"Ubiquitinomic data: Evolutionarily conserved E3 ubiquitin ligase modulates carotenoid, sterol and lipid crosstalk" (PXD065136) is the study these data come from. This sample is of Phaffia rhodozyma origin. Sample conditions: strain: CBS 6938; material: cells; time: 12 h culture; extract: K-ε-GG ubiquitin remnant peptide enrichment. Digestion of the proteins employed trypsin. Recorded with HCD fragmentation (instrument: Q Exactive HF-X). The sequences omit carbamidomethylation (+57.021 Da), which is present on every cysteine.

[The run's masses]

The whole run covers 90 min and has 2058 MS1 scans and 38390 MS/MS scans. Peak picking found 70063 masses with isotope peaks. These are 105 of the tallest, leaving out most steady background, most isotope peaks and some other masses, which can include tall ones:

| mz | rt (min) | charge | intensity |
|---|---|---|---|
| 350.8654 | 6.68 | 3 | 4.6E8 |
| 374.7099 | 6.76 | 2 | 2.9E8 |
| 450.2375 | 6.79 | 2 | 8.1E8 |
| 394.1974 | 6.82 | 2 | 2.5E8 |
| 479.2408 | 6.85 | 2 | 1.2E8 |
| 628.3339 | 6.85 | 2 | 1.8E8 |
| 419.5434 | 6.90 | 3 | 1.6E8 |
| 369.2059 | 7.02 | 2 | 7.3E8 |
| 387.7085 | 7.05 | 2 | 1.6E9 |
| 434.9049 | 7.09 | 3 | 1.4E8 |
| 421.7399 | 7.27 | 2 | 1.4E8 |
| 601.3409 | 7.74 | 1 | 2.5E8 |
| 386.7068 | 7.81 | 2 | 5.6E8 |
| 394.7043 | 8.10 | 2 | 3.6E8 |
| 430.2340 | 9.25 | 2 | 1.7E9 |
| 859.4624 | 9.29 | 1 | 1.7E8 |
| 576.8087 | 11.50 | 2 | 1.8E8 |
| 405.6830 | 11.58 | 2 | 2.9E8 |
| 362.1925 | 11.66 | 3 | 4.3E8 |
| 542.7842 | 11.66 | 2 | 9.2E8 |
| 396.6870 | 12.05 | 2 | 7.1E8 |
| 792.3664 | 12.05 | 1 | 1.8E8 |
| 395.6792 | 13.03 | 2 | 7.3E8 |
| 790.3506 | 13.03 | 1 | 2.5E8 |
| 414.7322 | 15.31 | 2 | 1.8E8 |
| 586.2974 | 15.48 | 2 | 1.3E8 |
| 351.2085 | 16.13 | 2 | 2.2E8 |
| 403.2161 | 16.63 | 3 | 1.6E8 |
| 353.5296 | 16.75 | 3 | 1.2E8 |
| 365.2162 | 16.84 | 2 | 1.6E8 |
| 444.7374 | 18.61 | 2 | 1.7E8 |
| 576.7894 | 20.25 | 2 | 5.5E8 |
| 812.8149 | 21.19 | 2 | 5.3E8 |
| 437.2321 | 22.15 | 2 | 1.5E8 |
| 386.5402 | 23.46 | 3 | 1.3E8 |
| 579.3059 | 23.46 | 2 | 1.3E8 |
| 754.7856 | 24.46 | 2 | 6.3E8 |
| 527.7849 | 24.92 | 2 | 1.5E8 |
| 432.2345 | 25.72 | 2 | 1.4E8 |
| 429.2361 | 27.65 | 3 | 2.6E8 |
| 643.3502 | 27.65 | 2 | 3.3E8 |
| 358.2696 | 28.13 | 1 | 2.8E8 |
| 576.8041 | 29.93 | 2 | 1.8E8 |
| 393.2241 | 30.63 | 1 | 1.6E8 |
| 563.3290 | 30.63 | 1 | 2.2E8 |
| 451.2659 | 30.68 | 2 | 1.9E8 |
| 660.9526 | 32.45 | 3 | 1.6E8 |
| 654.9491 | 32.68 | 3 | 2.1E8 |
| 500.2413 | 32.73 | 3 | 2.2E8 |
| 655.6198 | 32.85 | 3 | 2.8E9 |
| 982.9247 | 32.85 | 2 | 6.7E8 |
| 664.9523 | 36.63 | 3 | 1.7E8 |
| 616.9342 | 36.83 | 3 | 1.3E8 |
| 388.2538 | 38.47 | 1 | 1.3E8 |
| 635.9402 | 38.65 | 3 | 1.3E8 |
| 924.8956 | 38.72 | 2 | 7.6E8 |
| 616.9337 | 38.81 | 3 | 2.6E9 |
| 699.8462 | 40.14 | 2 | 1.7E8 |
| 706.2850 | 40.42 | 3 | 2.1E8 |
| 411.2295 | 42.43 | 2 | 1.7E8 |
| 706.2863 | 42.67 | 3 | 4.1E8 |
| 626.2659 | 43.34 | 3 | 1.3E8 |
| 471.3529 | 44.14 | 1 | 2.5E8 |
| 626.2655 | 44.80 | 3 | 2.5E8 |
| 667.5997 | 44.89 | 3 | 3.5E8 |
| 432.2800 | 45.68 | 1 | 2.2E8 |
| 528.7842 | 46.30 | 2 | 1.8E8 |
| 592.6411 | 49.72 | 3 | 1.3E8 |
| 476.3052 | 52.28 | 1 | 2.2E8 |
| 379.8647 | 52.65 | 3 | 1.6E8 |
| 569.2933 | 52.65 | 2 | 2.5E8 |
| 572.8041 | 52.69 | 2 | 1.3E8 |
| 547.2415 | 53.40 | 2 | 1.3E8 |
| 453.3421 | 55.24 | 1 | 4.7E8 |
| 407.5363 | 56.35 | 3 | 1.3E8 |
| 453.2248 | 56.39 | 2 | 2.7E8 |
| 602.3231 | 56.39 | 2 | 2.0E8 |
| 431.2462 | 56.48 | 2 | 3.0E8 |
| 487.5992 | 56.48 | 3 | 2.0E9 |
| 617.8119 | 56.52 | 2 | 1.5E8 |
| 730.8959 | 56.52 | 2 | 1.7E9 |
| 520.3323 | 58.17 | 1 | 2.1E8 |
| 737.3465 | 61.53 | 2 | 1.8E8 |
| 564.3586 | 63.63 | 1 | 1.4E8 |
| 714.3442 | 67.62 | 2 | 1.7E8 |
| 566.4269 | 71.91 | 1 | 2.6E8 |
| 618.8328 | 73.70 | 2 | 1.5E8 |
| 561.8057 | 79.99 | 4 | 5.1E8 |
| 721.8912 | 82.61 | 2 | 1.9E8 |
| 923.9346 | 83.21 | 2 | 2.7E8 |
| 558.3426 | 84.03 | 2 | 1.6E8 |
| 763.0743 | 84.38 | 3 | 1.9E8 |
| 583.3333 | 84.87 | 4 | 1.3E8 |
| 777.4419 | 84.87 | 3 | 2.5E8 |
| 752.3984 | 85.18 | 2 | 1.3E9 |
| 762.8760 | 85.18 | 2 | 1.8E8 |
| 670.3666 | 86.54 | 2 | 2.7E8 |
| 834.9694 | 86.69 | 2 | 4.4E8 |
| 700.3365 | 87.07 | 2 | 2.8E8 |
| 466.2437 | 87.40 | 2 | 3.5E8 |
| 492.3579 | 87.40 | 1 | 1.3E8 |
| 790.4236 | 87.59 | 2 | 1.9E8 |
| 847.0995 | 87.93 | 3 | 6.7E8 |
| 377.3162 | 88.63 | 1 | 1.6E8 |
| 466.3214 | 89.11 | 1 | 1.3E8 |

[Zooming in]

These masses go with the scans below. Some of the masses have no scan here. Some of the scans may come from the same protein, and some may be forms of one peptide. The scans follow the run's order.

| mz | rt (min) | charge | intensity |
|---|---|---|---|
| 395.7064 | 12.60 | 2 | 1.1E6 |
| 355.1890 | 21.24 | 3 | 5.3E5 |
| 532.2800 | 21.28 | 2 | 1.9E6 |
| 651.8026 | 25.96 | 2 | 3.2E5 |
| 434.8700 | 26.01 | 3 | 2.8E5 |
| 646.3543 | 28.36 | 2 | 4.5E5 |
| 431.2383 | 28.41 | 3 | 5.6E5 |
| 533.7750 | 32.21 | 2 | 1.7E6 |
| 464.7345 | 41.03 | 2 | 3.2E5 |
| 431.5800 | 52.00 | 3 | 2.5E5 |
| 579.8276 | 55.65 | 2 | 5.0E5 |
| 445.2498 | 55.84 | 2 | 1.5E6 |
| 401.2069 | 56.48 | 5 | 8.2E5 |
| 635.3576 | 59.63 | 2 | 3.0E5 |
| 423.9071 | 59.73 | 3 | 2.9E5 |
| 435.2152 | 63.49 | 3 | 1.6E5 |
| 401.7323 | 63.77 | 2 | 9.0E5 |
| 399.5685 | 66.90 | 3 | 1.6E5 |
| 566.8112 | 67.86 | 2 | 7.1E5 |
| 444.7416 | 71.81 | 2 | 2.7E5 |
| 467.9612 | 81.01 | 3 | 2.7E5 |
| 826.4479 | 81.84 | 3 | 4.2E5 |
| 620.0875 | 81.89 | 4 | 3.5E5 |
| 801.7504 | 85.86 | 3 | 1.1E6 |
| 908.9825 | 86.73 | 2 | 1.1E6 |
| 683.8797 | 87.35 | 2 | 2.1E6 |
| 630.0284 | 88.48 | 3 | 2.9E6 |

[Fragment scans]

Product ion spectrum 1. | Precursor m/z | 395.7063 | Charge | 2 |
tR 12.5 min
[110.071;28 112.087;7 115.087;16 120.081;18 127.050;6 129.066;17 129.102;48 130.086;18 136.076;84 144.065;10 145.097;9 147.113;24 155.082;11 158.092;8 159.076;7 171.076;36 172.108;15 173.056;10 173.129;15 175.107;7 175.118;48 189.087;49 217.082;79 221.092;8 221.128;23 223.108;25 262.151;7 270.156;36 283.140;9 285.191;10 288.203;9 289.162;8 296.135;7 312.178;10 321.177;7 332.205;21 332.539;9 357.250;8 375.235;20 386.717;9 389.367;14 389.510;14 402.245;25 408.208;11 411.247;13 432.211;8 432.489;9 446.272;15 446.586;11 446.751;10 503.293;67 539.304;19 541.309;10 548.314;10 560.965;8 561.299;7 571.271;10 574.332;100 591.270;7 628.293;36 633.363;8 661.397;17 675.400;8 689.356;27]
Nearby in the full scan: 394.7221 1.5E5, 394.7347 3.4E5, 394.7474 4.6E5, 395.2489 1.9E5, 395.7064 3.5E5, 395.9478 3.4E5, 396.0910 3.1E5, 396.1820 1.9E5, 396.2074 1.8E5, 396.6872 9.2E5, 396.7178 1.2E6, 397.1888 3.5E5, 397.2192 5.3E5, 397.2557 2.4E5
Fragment assignments: y6 at 574.332; b2 at 217.082; y5 at 503.293; a2 at 189.087; y1 at 175.118; y7 at 689.356; y3 at 375.235; y4 at 446.272; y1-NH3 at 158.092; y2 at 262.151; Imm-R-NH3 at 112.087
Possible sequences:
- TDAGALSR (0.99)

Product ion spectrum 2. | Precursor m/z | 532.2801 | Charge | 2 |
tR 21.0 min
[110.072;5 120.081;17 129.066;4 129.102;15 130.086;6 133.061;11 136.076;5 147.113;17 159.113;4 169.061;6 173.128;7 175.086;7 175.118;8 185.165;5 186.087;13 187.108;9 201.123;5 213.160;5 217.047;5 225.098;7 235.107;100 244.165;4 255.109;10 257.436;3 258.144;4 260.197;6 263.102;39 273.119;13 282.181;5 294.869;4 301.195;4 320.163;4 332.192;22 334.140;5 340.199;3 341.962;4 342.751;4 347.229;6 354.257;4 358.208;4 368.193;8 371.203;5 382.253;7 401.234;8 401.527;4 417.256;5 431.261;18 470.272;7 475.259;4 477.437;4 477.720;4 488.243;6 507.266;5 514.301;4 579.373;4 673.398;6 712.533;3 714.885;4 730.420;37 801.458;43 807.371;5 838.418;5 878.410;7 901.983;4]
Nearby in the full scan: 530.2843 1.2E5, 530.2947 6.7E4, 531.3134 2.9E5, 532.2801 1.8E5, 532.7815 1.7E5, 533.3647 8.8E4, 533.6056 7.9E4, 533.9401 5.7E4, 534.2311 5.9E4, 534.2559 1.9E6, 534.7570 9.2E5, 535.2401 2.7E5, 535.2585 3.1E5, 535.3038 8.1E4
Fragment assignments: a2 at 235.107; y7 at 801.458; b2 at 263.102; y6 at 730.420; y3 at 332.192; y4 at 431.261; Imm-F at 120.081; y1 at 147.113; y1-H2O at 129.102; int GQ at 186.087; y7++ at 401.234; int AGK[GG]V at 470.272; y1-NH3 at 130.086; y5 at 673.398; b3 at 334.140; int AGK[GG] at 371.203; y2-NH3 at 258.144; int AG at 129.066
Possible sequences:
- DFAGK[GG]VGQK (0.99)

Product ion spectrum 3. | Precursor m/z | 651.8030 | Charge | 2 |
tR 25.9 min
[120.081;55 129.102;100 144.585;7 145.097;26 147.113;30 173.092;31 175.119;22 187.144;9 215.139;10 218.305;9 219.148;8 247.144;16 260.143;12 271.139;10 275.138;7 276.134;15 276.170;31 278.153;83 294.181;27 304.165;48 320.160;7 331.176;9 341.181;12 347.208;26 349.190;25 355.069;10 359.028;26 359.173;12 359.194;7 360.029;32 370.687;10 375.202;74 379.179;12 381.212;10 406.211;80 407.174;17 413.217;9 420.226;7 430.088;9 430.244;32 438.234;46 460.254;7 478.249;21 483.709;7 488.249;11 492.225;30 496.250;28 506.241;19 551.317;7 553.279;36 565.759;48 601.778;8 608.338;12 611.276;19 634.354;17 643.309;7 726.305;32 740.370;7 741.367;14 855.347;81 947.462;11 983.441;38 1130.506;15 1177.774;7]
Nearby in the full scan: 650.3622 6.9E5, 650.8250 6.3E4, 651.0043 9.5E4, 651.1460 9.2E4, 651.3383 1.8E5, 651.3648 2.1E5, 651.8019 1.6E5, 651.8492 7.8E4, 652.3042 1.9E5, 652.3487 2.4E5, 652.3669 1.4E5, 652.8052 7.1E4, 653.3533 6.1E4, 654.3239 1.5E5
Fragment assignments: y7 at 855.347; Imm-F at 120.081; y9++ at 565.759; y8 at 983.441; b4-H2O at 430.244; y6 at 726.305; b2 at 173.092; y8++ at 492.225; y4 at 496.250; int AFK at 347.208; a2 at 145.097; y1 at 175.119; y5 at 611.276; y9 at 1130.506; b3 at 320.160; y8-NH3++ at 483.709
Possible sequences:
- TAFKEDDAYSR (0.99)

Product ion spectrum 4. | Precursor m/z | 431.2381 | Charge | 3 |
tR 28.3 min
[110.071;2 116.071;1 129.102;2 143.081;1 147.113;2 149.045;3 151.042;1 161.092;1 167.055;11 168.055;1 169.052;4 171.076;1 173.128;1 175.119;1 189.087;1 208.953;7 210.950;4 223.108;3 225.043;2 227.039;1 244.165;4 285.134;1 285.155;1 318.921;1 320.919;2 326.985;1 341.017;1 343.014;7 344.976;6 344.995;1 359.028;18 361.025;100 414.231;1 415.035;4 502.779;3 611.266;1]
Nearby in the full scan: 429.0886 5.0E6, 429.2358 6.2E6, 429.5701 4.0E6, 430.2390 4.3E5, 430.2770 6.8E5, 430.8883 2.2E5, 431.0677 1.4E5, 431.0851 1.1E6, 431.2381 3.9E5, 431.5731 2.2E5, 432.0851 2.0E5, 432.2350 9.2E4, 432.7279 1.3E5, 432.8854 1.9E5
Fragment assignments: y2 at 244.165; y9++ at 502.779; y1-H2O at 129.102; Imm-H at 110.071; y1 at 147.113; a2 at 161.092; b2 at 189.087; b2-H2O at 171.076
Possible sequences:
- STVPNHAIVEPK (0.90)

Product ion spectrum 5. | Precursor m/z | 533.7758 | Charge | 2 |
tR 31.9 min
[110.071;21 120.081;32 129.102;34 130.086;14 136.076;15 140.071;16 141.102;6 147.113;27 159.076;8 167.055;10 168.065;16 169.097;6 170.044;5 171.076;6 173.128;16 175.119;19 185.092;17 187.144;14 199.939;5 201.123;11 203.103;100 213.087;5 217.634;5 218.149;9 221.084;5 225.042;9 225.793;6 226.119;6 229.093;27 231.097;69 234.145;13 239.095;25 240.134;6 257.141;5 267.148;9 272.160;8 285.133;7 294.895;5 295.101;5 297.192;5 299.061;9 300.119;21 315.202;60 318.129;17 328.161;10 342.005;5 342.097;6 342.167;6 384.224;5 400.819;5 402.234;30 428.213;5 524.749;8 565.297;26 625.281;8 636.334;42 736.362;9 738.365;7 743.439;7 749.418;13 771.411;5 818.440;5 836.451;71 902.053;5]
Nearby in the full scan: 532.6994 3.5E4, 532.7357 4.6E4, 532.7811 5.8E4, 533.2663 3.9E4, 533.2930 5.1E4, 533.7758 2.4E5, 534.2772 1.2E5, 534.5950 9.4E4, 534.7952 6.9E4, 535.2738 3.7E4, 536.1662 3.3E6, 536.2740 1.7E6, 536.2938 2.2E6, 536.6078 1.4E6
Fragment assignments: a2 at 203.103; y8 at 836.451; b2 at 231.097; y3 at 315.202; y6 at 636.334; y1-H2O at 129.102; y4 at 402.234; y1 at 147.113; y5 at 565.297; b3-H2O at 300.119; b3 at 318.129; int SP at 185.092; Imm-Y at 136.076; y1-NH3 at 130.086; y7 at 749.418; y2-NH3 at 201.123; y2 at 218.149; int SLA at 272.160; int PA-CO at 141.102; int PA at 169.097; y3-H2O at 297.192; b2-H2O at 213.087; y4-H2O at 384.224; y8-H2O at 818.440
Possible sequences:
- TESLAYSPAK (0.99)

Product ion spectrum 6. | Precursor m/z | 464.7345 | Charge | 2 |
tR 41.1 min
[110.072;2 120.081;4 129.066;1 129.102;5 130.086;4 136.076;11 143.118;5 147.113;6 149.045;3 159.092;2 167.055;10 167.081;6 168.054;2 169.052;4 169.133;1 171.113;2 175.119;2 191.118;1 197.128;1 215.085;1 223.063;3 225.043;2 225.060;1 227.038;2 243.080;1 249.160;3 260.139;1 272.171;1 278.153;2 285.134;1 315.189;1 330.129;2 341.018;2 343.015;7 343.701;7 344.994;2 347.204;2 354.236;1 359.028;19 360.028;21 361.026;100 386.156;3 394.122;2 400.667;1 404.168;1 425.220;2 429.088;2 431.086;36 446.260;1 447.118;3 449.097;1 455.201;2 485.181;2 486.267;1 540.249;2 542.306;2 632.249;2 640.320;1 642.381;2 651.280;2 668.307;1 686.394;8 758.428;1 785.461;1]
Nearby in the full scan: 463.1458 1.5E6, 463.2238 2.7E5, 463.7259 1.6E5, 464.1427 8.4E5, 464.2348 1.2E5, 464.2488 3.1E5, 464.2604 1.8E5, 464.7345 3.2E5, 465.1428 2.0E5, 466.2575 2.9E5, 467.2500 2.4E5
Fragment assignments: none made
Possible sequences: no peptide assigned

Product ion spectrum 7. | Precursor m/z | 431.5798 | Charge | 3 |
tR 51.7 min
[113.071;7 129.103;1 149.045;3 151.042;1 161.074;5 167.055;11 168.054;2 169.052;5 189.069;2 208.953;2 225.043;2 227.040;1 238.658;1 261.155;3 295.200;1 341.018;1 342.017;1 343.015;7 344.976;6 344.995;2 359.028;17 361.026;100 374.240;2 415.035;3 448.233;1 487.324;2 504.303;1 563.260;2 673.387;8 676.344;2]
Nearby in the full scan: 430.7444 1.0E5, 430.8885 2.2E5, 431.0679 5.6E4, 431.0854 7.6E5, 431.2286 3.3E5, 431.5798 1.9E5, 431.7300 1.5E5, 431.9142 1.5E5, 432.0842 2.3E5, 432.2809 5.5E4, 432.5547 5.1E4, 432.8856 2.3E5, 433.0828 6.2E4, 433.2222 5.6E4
Fragment assignments: y4 at 563.260; y5 at 676.344; b4 at 504.303; y3 at 448.233
Possible sequences:
- HRPIILDCLR (0.90)
Likely interfering peptide: GMGELLGGK [z=2] - b2 at 189.069; y3 at 261.155; y4 at 374.240; y5 at 487.324; y7 at 673.387

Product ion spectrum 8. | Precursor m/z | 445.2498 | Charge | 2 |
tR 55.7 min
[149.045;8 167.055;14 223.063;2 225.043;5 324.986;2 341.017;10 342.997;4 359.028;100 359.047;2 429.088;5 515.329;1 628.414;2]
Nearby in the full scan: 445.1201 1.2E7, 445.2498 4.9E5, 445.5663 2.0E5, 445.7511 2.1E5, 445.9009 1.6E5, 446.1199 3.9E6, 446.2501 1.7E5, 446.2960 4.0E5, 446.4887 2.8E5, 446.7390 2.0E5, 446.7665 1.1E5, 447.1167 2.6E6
Fragment assignments: y5 at 628.414; y4 at 515.329
Possible sequences:
- TCLNLLR (0.90)

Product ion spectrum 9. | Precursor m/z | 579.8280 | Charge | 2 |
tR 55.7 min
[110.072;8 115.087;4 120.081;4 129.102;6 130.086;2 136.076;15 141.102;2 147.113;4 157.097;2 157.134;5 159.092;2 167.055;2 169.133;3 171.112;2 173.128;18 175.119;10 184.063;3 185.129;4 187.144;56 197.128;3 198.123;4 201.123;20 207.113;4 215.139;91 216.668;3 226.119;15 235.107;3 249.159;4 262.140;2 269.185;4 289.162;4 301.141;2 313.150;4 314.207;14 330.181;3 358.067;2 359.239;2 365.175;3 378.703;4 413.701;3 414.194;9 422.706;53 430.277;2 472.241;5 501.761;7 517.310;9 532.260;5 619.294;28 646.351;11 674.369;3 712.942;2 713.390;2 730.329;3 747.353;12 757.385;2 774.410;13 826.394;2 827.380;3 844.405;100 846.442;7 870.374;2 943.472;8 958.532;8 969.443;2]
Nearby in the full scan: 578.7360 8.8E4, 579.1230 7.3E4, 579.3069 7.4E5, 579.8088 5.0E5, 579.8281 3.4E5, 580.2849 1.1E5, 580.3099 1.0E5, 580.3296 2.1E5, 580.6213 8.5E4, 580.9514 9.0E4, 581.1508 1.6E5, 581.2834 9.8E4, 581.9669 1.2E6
Fragment assignments: b2 at 201.123; a2 at 173.128; b3 at 314.207; y7 at 774.410; y6 at 646.351; y1 at 175.119; y5 at 517.310; y9 at 958.532; y7-H2O++ at 378.703; y7-NH3 at 757.385; y4 at 430.277; y3 at 359.239
Possible sequences:
- SLIAQESAAIR (0.99)

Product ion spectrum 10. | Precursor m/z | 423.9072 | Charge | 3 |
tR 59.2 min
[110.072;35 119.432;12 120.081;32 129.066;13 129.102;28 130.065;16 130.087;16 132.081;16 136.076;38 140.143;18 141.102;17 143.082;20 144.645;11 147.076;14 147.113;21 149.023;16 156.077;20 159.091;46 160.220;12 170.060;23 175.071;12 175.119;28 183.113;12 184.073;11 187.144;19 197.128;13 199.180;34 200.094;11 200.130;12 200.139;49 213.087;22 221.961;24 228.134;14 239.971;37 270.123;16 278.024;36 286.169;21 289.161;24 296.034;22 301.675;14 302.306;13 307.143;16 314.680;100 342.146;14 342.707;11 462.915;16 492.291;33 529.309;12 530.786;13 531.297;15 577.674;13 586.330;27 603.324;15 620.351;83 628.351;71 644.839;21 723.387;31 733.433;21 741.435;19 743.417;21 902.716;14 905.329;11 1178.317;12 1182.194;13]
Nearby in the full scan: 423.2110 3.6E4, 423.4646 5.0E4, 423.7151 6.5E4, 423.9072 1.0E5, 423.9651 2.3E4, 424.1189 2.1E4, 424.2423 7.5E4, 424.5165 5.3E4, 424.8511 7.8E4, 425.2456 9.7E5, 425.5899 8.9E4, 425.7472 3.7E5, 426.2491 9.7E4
Fragment assignments: y5++ at 314.680; y5 at 628.351; Imm-W at 159.091; y1 at 175.119; y3 at 289.161; y6 at 741.435; y4 at 531.297; b2 at 129.066
Possible sequences:
- AGLWTLPK[GG]GGR (0.99)

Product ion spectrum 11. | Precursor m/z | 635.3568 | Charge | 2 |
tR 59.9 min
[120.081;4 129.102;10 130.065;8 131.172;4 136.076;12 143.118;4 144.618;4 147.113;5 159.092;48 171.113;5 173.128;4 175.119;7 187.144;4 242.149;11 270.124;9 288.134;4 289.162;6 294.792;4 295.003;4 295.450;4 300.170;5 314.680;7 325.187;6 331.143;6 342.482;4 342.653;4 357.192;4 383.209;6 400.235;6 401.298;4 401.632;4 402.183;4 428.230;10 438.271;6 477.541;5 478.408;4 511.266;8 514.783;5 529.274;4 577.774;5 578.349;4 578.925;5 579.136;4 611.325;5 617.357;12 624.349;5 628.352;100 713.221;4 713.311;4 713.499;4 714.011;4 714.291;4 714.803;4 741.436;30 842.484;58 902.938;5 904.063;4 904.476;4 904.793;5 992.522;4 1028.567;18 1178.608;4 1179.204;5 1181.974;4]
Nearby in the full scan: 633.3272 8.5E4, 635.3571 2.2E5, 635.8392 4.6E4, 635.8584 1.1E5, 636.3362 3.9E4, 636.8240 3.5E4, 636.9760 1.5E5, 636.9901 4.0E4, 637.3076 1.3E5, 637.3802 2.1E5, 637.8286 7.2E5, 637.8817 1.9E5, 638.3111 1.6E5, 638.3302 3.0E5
Same neutral mass as scan 10, at another charge. Shared peaks include that scan's y1, y3, y5, y5++ and y6.
Fragment assignments: y5 at 628.352; y7 at 842.484; Imm-W at 159.092; y6 at 741.436; y8 at 1028.567; b3 at 242.149; b4 at 428.230; int WT-H2O at 270.124; b5-H2O at 511.266; y1 at 175.119; y5++ at 314.680; a4 at 400.235; y3 at 289.162; b6-H2O at 624.349; y5-NH3 at 611.325; int LW at 300.170; int GL at 171.113; y8++ at 514.783; b5 at 529.274; int WT at 288.134; int GL-CO at 143.118; int GLW at 357.192
Possible sequences:
- AGLWTLPK[GG]GGR (0.99)

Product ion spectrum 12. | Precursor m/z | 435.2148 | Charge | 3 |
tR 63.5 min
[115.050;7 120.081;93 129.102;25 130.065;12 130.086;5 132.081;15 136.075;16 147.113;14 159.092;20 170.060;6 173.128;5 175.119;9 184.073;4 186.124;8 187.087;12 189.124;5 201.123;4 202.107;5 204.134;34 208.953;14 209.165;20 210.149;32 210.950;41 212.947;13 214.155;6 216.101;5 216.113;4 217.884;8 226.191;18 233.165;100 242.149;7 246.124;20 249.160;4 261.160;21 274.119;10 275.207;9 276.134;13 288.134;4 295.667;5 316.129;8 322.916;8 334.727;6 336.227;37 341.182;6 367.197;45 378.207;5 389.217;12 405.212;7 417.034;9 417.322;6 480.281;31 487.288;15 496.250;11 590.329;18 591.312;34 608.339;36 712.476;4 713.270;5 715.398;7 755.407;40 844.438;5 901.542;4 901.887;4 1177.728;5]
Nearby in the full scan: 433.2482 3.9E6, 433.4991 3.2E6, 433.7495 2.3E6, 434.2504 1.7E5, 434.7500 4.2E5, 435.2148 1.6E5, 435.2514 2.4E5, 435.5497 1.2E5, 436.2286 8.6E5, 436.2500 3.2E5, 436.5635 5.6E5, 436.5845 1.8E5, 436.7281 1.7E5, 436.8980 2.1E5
Fragment assignments: y1-H2O at 129.102; a2 at 246.124; Imm-W at 159.092; y4 at 487.288; y1 at 147.113; b2 at 274.119; y2 at 275.207; y6 at 715.398; y1-NH3 at 130.086; y7 at 844.438
Possible sequences:
- SWWEVEPDKK (0.90)

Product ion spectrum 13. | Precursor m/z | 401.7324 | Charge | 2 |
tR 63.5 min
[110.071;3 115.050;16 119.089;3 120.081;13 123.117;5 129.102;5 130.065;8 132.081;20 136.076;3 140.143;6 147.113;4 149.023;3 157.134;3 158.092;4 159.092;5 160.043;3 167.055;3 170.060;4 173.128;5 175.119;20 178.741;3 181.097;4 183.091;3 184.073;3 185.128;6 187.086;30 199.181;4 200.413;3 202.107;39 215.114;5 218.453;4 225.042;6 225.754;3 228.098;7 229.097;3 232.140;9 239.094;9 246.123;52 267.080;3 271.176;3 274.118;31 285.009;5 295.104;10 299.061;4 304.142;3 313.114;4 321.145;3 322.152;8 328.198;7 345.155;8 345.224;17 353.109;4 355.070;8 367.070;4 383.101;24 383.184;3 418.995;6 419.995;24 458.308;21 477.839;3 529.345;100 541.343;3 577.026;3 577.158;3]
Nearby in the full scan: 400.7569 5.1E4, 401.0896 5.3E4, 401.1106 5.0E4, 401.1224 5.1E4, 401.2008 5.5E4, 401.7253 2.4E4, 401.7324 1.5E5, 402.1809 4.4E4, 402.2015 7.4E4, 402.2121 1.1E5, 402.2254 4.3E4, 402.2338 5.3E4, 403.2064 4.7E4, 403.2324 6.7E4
Fragment assignments: y5 at 529.345; a2 at 246.123; b2 at 274.118; y4 at 458.308; y1 at 175.119; y3 at 345.224; y2 at 232.140; b3 at 345.155; y3-NH3 at 328.198; int AI at 185.128; y2-NH3 at 215.114; Imm-W at 159.092; y1-NH3 at 158.092; int AI-CO at 157.134
Possible sequences:
- SWAIIGR (0.99)

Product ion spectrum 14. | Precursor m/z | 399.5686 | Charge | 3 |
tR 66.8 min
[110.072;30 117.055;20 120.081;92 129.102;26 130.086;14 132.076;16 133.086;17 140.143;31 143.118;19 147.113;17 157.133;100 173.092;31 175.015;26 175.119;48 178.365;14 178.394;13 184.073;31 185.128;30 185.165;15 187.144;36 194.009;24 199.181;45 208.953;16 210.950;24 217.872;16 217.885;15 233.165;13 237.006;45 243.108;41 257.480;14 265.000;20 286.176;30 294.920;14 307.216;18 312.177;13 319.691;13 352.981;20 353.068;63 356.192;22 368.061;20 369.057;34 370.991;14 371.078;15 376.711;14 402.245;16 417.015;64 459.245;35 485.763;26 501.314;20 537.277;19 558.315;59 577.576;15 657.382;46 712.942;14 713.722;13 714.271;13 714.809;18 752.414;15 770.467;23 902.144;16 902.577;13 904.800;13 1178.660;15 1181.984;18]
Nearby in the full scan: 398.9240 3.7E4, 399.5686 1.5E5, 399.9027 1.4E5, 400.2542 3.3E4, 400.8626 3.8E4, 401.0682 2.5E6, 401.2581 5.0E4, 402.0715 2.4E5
Fragment assignments: a2 at 157.133; Imm-F at 120.081; y4 at 558.315; y1 at 175.119; y5 at 657.382; y3 at 459.245; Imm-H at 110.072; b2 at 185.128; y6 at 770.467; int LNQ at 356.192; y2 at 312.177
Possible sequences:
- ALNQLVVFHR (0.98)

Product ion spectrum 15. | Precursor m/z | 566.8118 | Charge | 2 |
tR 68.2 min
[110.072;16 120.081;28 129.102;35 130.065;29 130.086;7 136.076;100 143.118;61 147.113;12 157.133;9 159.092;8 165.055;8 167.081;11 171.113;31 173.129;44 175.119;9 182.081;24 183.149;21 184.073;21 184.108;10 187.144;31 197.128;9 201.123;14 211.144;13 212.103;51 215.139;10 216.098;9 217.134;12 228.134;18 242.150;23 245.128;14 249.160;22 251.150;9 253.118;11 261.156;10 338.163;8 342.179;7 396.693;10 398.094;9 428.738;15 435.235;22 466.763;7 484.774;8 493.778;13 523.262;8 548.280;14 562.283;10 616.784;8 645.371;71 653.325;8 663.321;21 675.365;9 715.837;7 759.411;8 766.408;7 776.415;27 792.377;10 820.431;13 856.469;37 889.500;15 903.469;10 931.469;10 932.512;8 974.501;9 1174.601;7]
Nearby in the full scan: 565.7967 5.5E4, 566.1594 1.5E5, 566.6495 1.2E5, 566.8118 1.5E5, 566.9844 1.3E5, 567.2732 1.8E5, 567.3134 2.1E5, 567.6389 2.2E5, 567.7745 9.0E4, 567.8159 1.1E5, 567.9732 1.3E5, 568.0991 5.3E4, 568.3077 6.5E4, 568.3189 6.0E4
Fragment assignments: Imm-Y at 136.076; y5 at 645.371; y7 at 856.469; a2 at 249.160; y3 at 435.235; y7++ at 428.738; y1 at 175.119; y6 at 759.411
Possible sequences:
- YLPNPIPYR (0.90)

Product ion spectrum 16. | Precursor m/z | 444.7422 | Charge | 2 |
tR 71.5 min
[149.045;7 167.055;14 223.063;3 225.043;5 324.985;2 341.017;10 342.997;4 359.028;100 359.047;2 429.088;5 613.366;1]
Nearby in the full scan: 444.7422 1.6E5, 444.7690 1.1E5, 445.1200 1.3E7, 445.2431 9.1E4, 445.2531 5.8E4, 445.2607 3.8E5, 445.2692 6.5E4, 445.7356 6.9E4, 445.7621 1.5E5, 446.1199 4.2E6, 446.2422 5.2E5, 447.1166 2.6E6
Fragment assignments: none made
Possible sequences:
- MSPWVLR (0.25)

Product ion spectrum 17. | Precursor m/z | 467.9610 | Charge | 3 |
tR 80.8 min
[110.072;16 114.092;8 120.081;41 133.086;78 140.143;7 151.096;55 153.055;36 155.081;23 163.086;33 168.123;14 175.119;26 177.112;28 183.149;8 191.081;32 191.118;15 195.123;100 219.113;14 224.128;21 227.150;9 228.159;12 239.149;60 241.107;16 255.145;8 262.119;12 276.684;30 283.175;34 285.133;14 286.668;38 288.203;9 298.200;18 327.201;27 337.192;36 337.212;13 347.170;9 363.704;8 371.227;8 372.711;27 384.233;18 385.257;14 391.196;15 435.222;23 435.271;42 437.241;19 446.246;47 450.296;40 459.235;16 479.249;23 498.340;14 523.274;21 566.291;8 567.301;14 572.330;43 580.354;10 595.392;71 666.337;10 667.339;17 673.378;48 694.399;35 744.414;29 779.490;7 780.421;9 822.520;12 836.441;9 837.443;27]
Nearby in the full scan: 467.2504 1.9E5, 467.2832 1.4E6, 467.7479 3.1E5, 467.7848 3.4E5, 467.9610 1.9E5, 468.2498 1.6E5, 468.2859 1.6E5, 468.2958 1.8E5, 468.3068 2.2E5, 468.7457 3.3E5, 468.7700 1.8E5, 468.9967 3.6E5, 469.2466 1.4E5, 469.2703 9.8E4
Fragment assignments: y5 at 595.392; b6 at 694.399; y1 at 175.119; y5++ at 298.200; b3 at 384.233; y3 at 385.257; y4 at 498.340; y7 at 822.520; b5 at 580.354; y2-NH3 at 255.145
Possible sequences:
- IRNPVNLPLLPR (0.90)

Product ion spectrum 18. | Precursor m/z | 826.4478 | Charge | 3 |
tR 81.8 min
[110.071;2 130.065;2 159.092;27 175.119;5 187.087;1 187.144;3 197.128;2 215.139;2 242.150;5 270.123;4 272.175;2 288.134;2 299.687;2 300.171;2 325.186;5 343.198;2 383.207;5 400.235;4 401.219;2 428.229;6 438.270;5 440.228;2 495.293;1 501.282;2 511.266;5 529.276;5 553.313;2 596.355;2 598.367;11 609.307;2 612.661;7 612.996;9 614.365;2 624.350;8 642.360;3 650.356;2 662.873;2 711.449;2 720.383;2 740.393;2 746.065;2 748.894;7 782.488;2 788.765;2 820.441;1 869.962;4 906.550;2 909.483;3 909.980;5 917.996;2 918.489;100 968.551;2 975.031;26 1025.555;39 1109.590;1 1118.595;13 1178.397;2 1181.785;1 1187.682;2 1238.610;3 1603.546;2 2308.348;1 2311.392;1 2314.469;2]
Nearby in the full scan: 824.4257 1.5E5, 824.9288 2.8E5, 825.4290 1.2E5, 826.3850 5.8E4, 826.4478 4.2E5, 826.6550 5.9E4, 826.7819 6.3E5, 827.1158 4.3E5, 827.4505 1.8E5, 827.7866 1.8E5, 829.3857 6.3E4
Compared with scan 11, this peptide measures about 1207.62 Da heavier. Recurring here: scan 11's b3, b4, b5 and y1. Moved by the same mass, divided by the ion's charge: scan 11's y5++ to 918.489 (y17++ here), y8++ to 1118.595 (y20++ here).
Fragment assignments: y17++ at 918.489; y19++ at 1025.555; Imm-W at 159.092; y18++ at 975.031; y20++ at 1118.595; y6 at 598.367; b6-H2O at 624.350; y15++ at 748.894; b4 at 428.229; b3 at 242.150; y17-NH3++ at 909.980; b5-H2O at 511.266; b5 at 529.276; int LWT-H2O at 383.207; y1 at 175.119; int WT-H2O at 270.123; a4 at 400.235; y16++ at 869.962; y17-H2O++ at 909.483; b6 at 642.360; int TL-CO at 187.144; y10 at 968.551; y8 at 782.488; a5 at 501.282; int WT at 288.134; int LW at 300.171; int TL-H2O at 197.128; int LWT at 401.219; y6++ at 299.687; int TL at 215.139; a6 at 614.365; int LW-CO at 272.175; y14++ at 720.383; y7 at 711.449; y20+++ at 746.065; precursor-H2O+++ at 820.441; y20-H2O++ at 1109.590
Possible sequences:
- AGLWTLPK[GG]GGREEGEALPAAALR (0.99)

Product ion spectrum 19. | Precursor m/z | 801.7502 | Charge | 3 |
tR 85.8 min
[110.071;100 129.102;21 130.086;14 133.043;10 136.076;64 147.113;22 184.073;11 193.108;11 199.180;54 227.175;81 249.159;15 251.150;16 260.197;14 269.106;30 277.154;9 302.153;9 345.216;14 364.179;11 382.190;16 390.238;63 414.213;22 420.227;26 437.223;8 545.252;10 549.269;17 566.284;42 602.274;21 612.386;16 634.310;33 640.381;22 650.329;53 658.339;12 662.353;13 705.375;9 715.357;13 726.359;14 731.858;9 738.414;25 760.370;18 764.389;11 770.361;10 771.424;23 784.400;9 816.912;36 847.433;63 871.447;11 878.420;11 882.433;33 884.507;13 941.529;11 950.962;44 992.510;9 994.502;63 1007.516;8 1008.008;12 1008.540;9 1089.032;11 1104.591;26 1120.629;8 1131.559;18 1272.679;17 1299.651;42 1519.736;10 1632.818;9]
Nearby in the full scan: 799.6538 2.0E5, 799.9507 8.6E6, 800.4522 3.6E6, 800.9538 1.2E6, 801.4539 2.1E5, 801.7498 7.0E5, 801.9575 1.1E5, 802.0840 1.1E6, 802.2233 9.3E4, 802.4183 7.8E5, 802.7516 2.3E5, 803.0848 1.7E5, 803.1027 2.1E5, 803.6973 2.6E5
Fragment assignments: Imm-H at 110.071; b2 at 227.175; Imm-Y at 136.076; b3 at 390.238; y8 at 994.502; y7 at 847.433; a2 at 199.180; y11++ at 650.329; y16++ at 950.962; y11 at 1299.651; y9++ at 566.284; y14++ at 816.912; y15++ at 882.433; int HM at 269.106; b9 at 1104.591; y3 at 420.227; b6 at 771.424; int YIH at 414.213; b5 at 640.381; y1 at 147.113; y1-H2O at 129.102; y9 at 1131.559; y13++ at 760.370; b11 at 1272.679; y4 at 549.269; int IH at 251.150; int IHM at 382.190; a5 at 612.386; int LY-CO at 249.159; y2 at 260.197; y1-NH3 at 130.086; y18+++ at 726.359; b7 at 884.507; y5 at 662.353; b8 at 941.529; y18++ at 1089.032; b15++ at 871.447; int YIHM at 545.252; y13 at 1519.736; Imm-C(cam) at 133.043; int MLG at 302.153; y14 at 1632.818; b17++ at 992.510; b12++ at 705.375; int LY at 277.154; y12++ at 731.858
Possible sequences:
- LLYIHMLGYPAHFGQIECLK (0.99)

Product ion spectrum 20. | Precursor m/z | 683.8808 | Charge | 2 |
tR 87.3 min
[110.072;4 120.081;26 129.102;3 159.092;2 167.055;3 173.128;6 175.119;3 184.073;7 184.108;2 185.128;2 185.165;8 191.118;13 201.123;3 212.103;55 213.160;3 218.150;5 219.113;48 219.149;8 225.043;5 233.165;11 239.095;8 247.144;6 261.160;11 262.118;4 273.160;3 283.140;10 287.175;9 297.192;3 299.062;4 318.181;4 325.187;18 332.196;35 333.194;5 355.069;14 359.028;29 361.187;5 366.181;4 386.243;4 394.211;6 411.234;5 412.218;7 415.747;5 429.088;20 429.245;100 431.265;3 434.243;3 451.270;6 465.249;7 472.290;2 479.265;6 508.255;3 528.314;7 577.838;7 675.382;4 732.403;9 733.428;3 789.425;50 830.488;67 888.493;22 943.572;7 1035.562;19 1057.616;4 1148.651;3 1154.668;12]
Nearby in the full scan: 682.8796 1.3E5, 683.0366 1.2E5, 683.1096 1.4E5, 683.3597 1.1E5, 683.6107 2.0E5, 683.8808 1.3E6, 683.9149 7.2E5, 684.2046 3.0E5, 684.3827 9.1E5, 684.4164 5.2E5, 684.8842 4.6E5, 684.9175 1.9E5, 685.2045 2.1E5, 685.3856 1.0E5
Fragment assignments: y4 at 429.245; int PN at 212.103; y8 at 789.425; b2 at 219.113; b3 at 332.196; Imm-F at 120.081; y9 at 888.493; b10 at 1035.562; a2 at 191.118; int IF-CO at 233.165; int IF at 261.160; int PNA at 283.140; y7 at 732.403; int FV-CO at 219.149; y5 at 528.314; y4-NH3 at 412.218; a4 at 451.270; b4 at 479.265; int FV at 247.144; y2 at 218.150; int FVGG at 361.187; y4-H2O at 411.234; int GGF at 262.118; y6 at 675.382; int AIFV at 431.265; y1-H2O at 129.102; y2-NH3 at 201.123; y11 at 1148.651; int PN-CO at 184.108; int AI at 185.128
Possible sequences:
- FAIFVGGFVPNAK (0.99)
Likely interfering peptide: LVPNIPFQALVR [z=2] - y1 at 175.119; b2 at 213.160; y7 at 830.488; y8 at 943.572; y9 at 1057.616; y10 at 1154.668

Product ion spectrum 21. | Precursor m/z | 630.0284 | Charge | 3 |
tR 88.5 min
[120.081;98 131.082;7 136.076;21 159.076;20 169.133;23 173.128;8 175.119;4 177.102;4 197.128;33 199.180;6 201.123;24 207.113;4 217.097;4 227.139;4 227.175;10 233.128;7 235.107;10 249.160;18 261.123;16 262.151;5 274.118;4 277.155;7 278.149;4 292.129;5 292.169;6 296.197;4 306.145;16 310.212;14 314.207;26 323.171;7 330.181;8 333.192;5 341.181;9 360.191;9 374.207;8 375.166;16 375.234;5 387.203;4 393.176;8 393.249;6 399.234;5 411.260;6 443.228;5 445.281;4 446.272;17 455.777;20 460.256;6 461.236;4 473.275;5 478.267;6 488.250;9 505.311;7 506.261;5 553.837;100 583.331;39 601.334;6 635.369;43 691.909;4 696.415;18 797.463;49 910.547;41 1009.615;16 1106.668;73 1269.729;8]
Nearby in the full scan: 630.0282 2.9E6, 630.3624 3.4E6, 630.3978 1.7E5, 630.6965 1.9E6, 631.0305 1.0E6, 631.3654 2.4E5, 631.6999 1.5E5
Fragment assignments: y10++ at 553.837; Imm-F at 120.081; y10 at 1106.668; y7 at 797.463; y11++ at 635.369; y8 at 910.547; y5 at 583.331; int PV at 197.128; int SLL at 314.207; int SL at 201.123; int PV-CO at 169.133; Imm-Y at 136.076; y8++ at 455.777; b2 at 159.076; y6 at 696.415; int LY-CO at 249.160; y4 at 446.272; b3 at 306.145; y9 at 1009.615; b4-H2O at 375.166; int YP at 261.123; int PVI at 310.212; int FS at 235.107; int LL at 227.175; int YPV at 360.191; b5-H2O at 488.250; int SL-CO at 173.128; b4 at 393.176; y11 at 1269.729; int LYP at 374.207; y9++ at 505.311; a2 at 131.082; int YP-CO at 233.128; int LY at 277.155; y5++ at 292.169; int PVIT at 411.260; int LL-CO at 199.180; a5 at 478.267; b6-H2O at 601.334; y3 at 375.234; int LYPV at 473.275; int GFS at 292.129; y2 at 262.151; b5 at 506.261; y7++ at 399.234; y1 at 175.119; int FS-H2O at 217.097; a3 at 278.149; int FS-CO at 207.113; int SLL-H2O at 296.197; int GFS-H2O at 274.118; y12++ at 691.909
Possible sequences:
- TGFSLLYPVITLHAISR (0.99)

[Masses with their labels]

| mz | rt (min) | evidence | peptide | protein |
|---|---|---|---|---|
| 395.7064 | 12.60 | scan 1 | TDAGALSR | DNA-directed RNA polymerase (A0A0F7SNT0) |
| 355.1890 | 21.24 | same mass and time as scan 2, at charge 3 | DFAGK[GG]VGQK | DNA-directed RNA polymerase (A0A0F7SNT0) |
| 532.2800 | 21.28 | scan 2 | DFAGK[GG]VGQK | DNA-directed RNA polymerase (A0A0F7SNT0) |
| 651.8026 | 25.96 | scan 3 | TAFKEDDAYSR | AP-1 complex subunit gamma (A0A0F7SW99) |
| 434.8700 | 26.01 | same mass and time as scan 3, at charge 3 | TAFKEDDAYSR | AP-1 complex subunit gamma (A0A0F7SW99) |
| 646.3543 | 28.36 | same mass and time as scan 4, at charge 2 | STVPNHAIVEPK | DNA-directed RNA polymerase (A0A0F7SNT0) |
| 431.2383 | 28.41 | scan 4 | STVPNHAIVEPK | DNA-directed RNA polymerase (A0A0F7SNT0) |
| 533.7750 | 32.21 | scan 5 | TESLAYSPAK | DNA-directed RNA polymerase (A0A0F7SNT0) |
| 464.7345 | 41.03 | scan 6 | not assigned | - |
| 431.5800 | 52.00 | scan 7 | HRPIILDCLR | AP-1 complex subunit gamma (A0A0F7SW99) |
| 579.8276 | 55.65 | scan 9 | SLIAQESAAIR | AP-1 complex subunit gamma (A0A0F7SW99) |
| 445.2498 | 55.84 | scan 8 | TCLNLLR | tRNA (uracil-O(2)-)-methyltransferase (A0A0F7SY82) |
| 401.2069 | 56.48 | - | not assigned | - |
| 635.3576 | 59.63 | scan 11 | AGLWTLPK[GG]GGR | Diadenosine and diphosphoinositol polyphosphate phosphohydrolase (A0A0F7SEC1) |
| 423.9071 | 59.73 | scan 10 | AGLWTLPK[GG]GGR | Diadenosine and diphosphoinositol polyphosphate phosphohydrolase (A0A0F7SEC1) |
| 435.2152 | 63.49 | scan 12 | SWWEVEPDKK | Phospholipase/carboxyhydrolase (A0A0F7SUK0) |
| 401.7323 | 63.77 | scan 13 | SWAIIGR | tRNA (uracil-O(2)-)-methyltransferase (A0A0F7SY82) |
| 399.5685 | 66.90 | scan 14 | ALNQLVVFHR | tRNA (uracil-O(2)-)-methyltransferase (A0A0F7SY82) |
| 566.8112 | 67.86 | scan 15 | YLPNPIPYR | DNA-directed RNA polymerase (A0A0F7SNT0) |
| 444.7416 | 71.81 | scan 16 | MSPWVLR (only a guess) | DNA-directed RNA polymerase (A0A0F7SNT0), if the peptide is right |
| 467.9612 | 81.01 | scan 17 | IRNPVNLPLLPR | DNA-directed RNA polymerase (A0A0F7SNT0) |
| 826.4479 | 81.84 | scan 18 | AGLWTLPK[GG]GGREEGEALPAAALR | Diadenosine and diphosphoinositol polyphosphate phosphohydrolase (A0A0F7SEC1) |
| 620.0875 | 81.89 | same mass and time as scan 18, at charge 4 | AGLWTLPK[GG]GGREEGEALPAAALR | Diadenosine and diphosphoinositol polyphosphate phosphohydrolase (A0A0F7SEC1) |
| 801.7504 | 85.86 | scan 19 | LLYIHMLGYPAHFGQIECLK | AP-1 complex subunit gamma (A0A0F7SW99) |
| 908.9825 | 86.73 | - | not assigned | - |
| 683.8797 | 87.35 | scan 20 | FAIFVGGFVPNAK | Phospholipase/carboxyhydrolase (A0A0F7SUK0) |
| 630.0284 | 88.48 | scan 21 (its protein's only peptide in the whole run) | TGFSLLYPVITLHAISR | Chloride ion current inducer protein (A0A0F7SUB7) (rests on one peptide) |

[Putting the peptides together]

- Scans 1, 2, 4, 5, 15 and 17: 6 peptides of DNA-directed RNA polymerase (A0A0F7SNT0, Phaffia rhodozyma). These scans cover residues 241-249, 910-917, 1269-1277, 1282-1305 and 1312-1321 of its 1368 residues. Scan 16 may belong here too.
- Scans 3, 7, 9 and 19: 4 peptides of AP-1 complex subunit gamma (A0A0F7SW99, Phaffia rhodozyma). These scans cover residues 24-45, 52-71 and 345-354 of its 862 residues.
- Scans 8, 13 and 14: 3 peptides of tRNA (uracil-O(2)-)-methyltransferase (A0A0F7SY82, Phaffia rhodozyma). These scans cover residues 116-125, 203-209 and 492-498 of its 588 residues.
- Scans 10, 11 and 18: 2 peptides of Diadenosine and diphosphoinositol polyphosphate phosphohydrolase (A0A0F7SEC1, Phaffia rhodozyma). These scans cover residues 60-82 of its 191 residues.
- Scans 12 and 20: 2 peptides of Phospholipase/carboxyhydrolase (A0A0F7SUK0, Phaffia rhodozyma). These scans cover residues 73-82 and 145-157 of its 264 residues.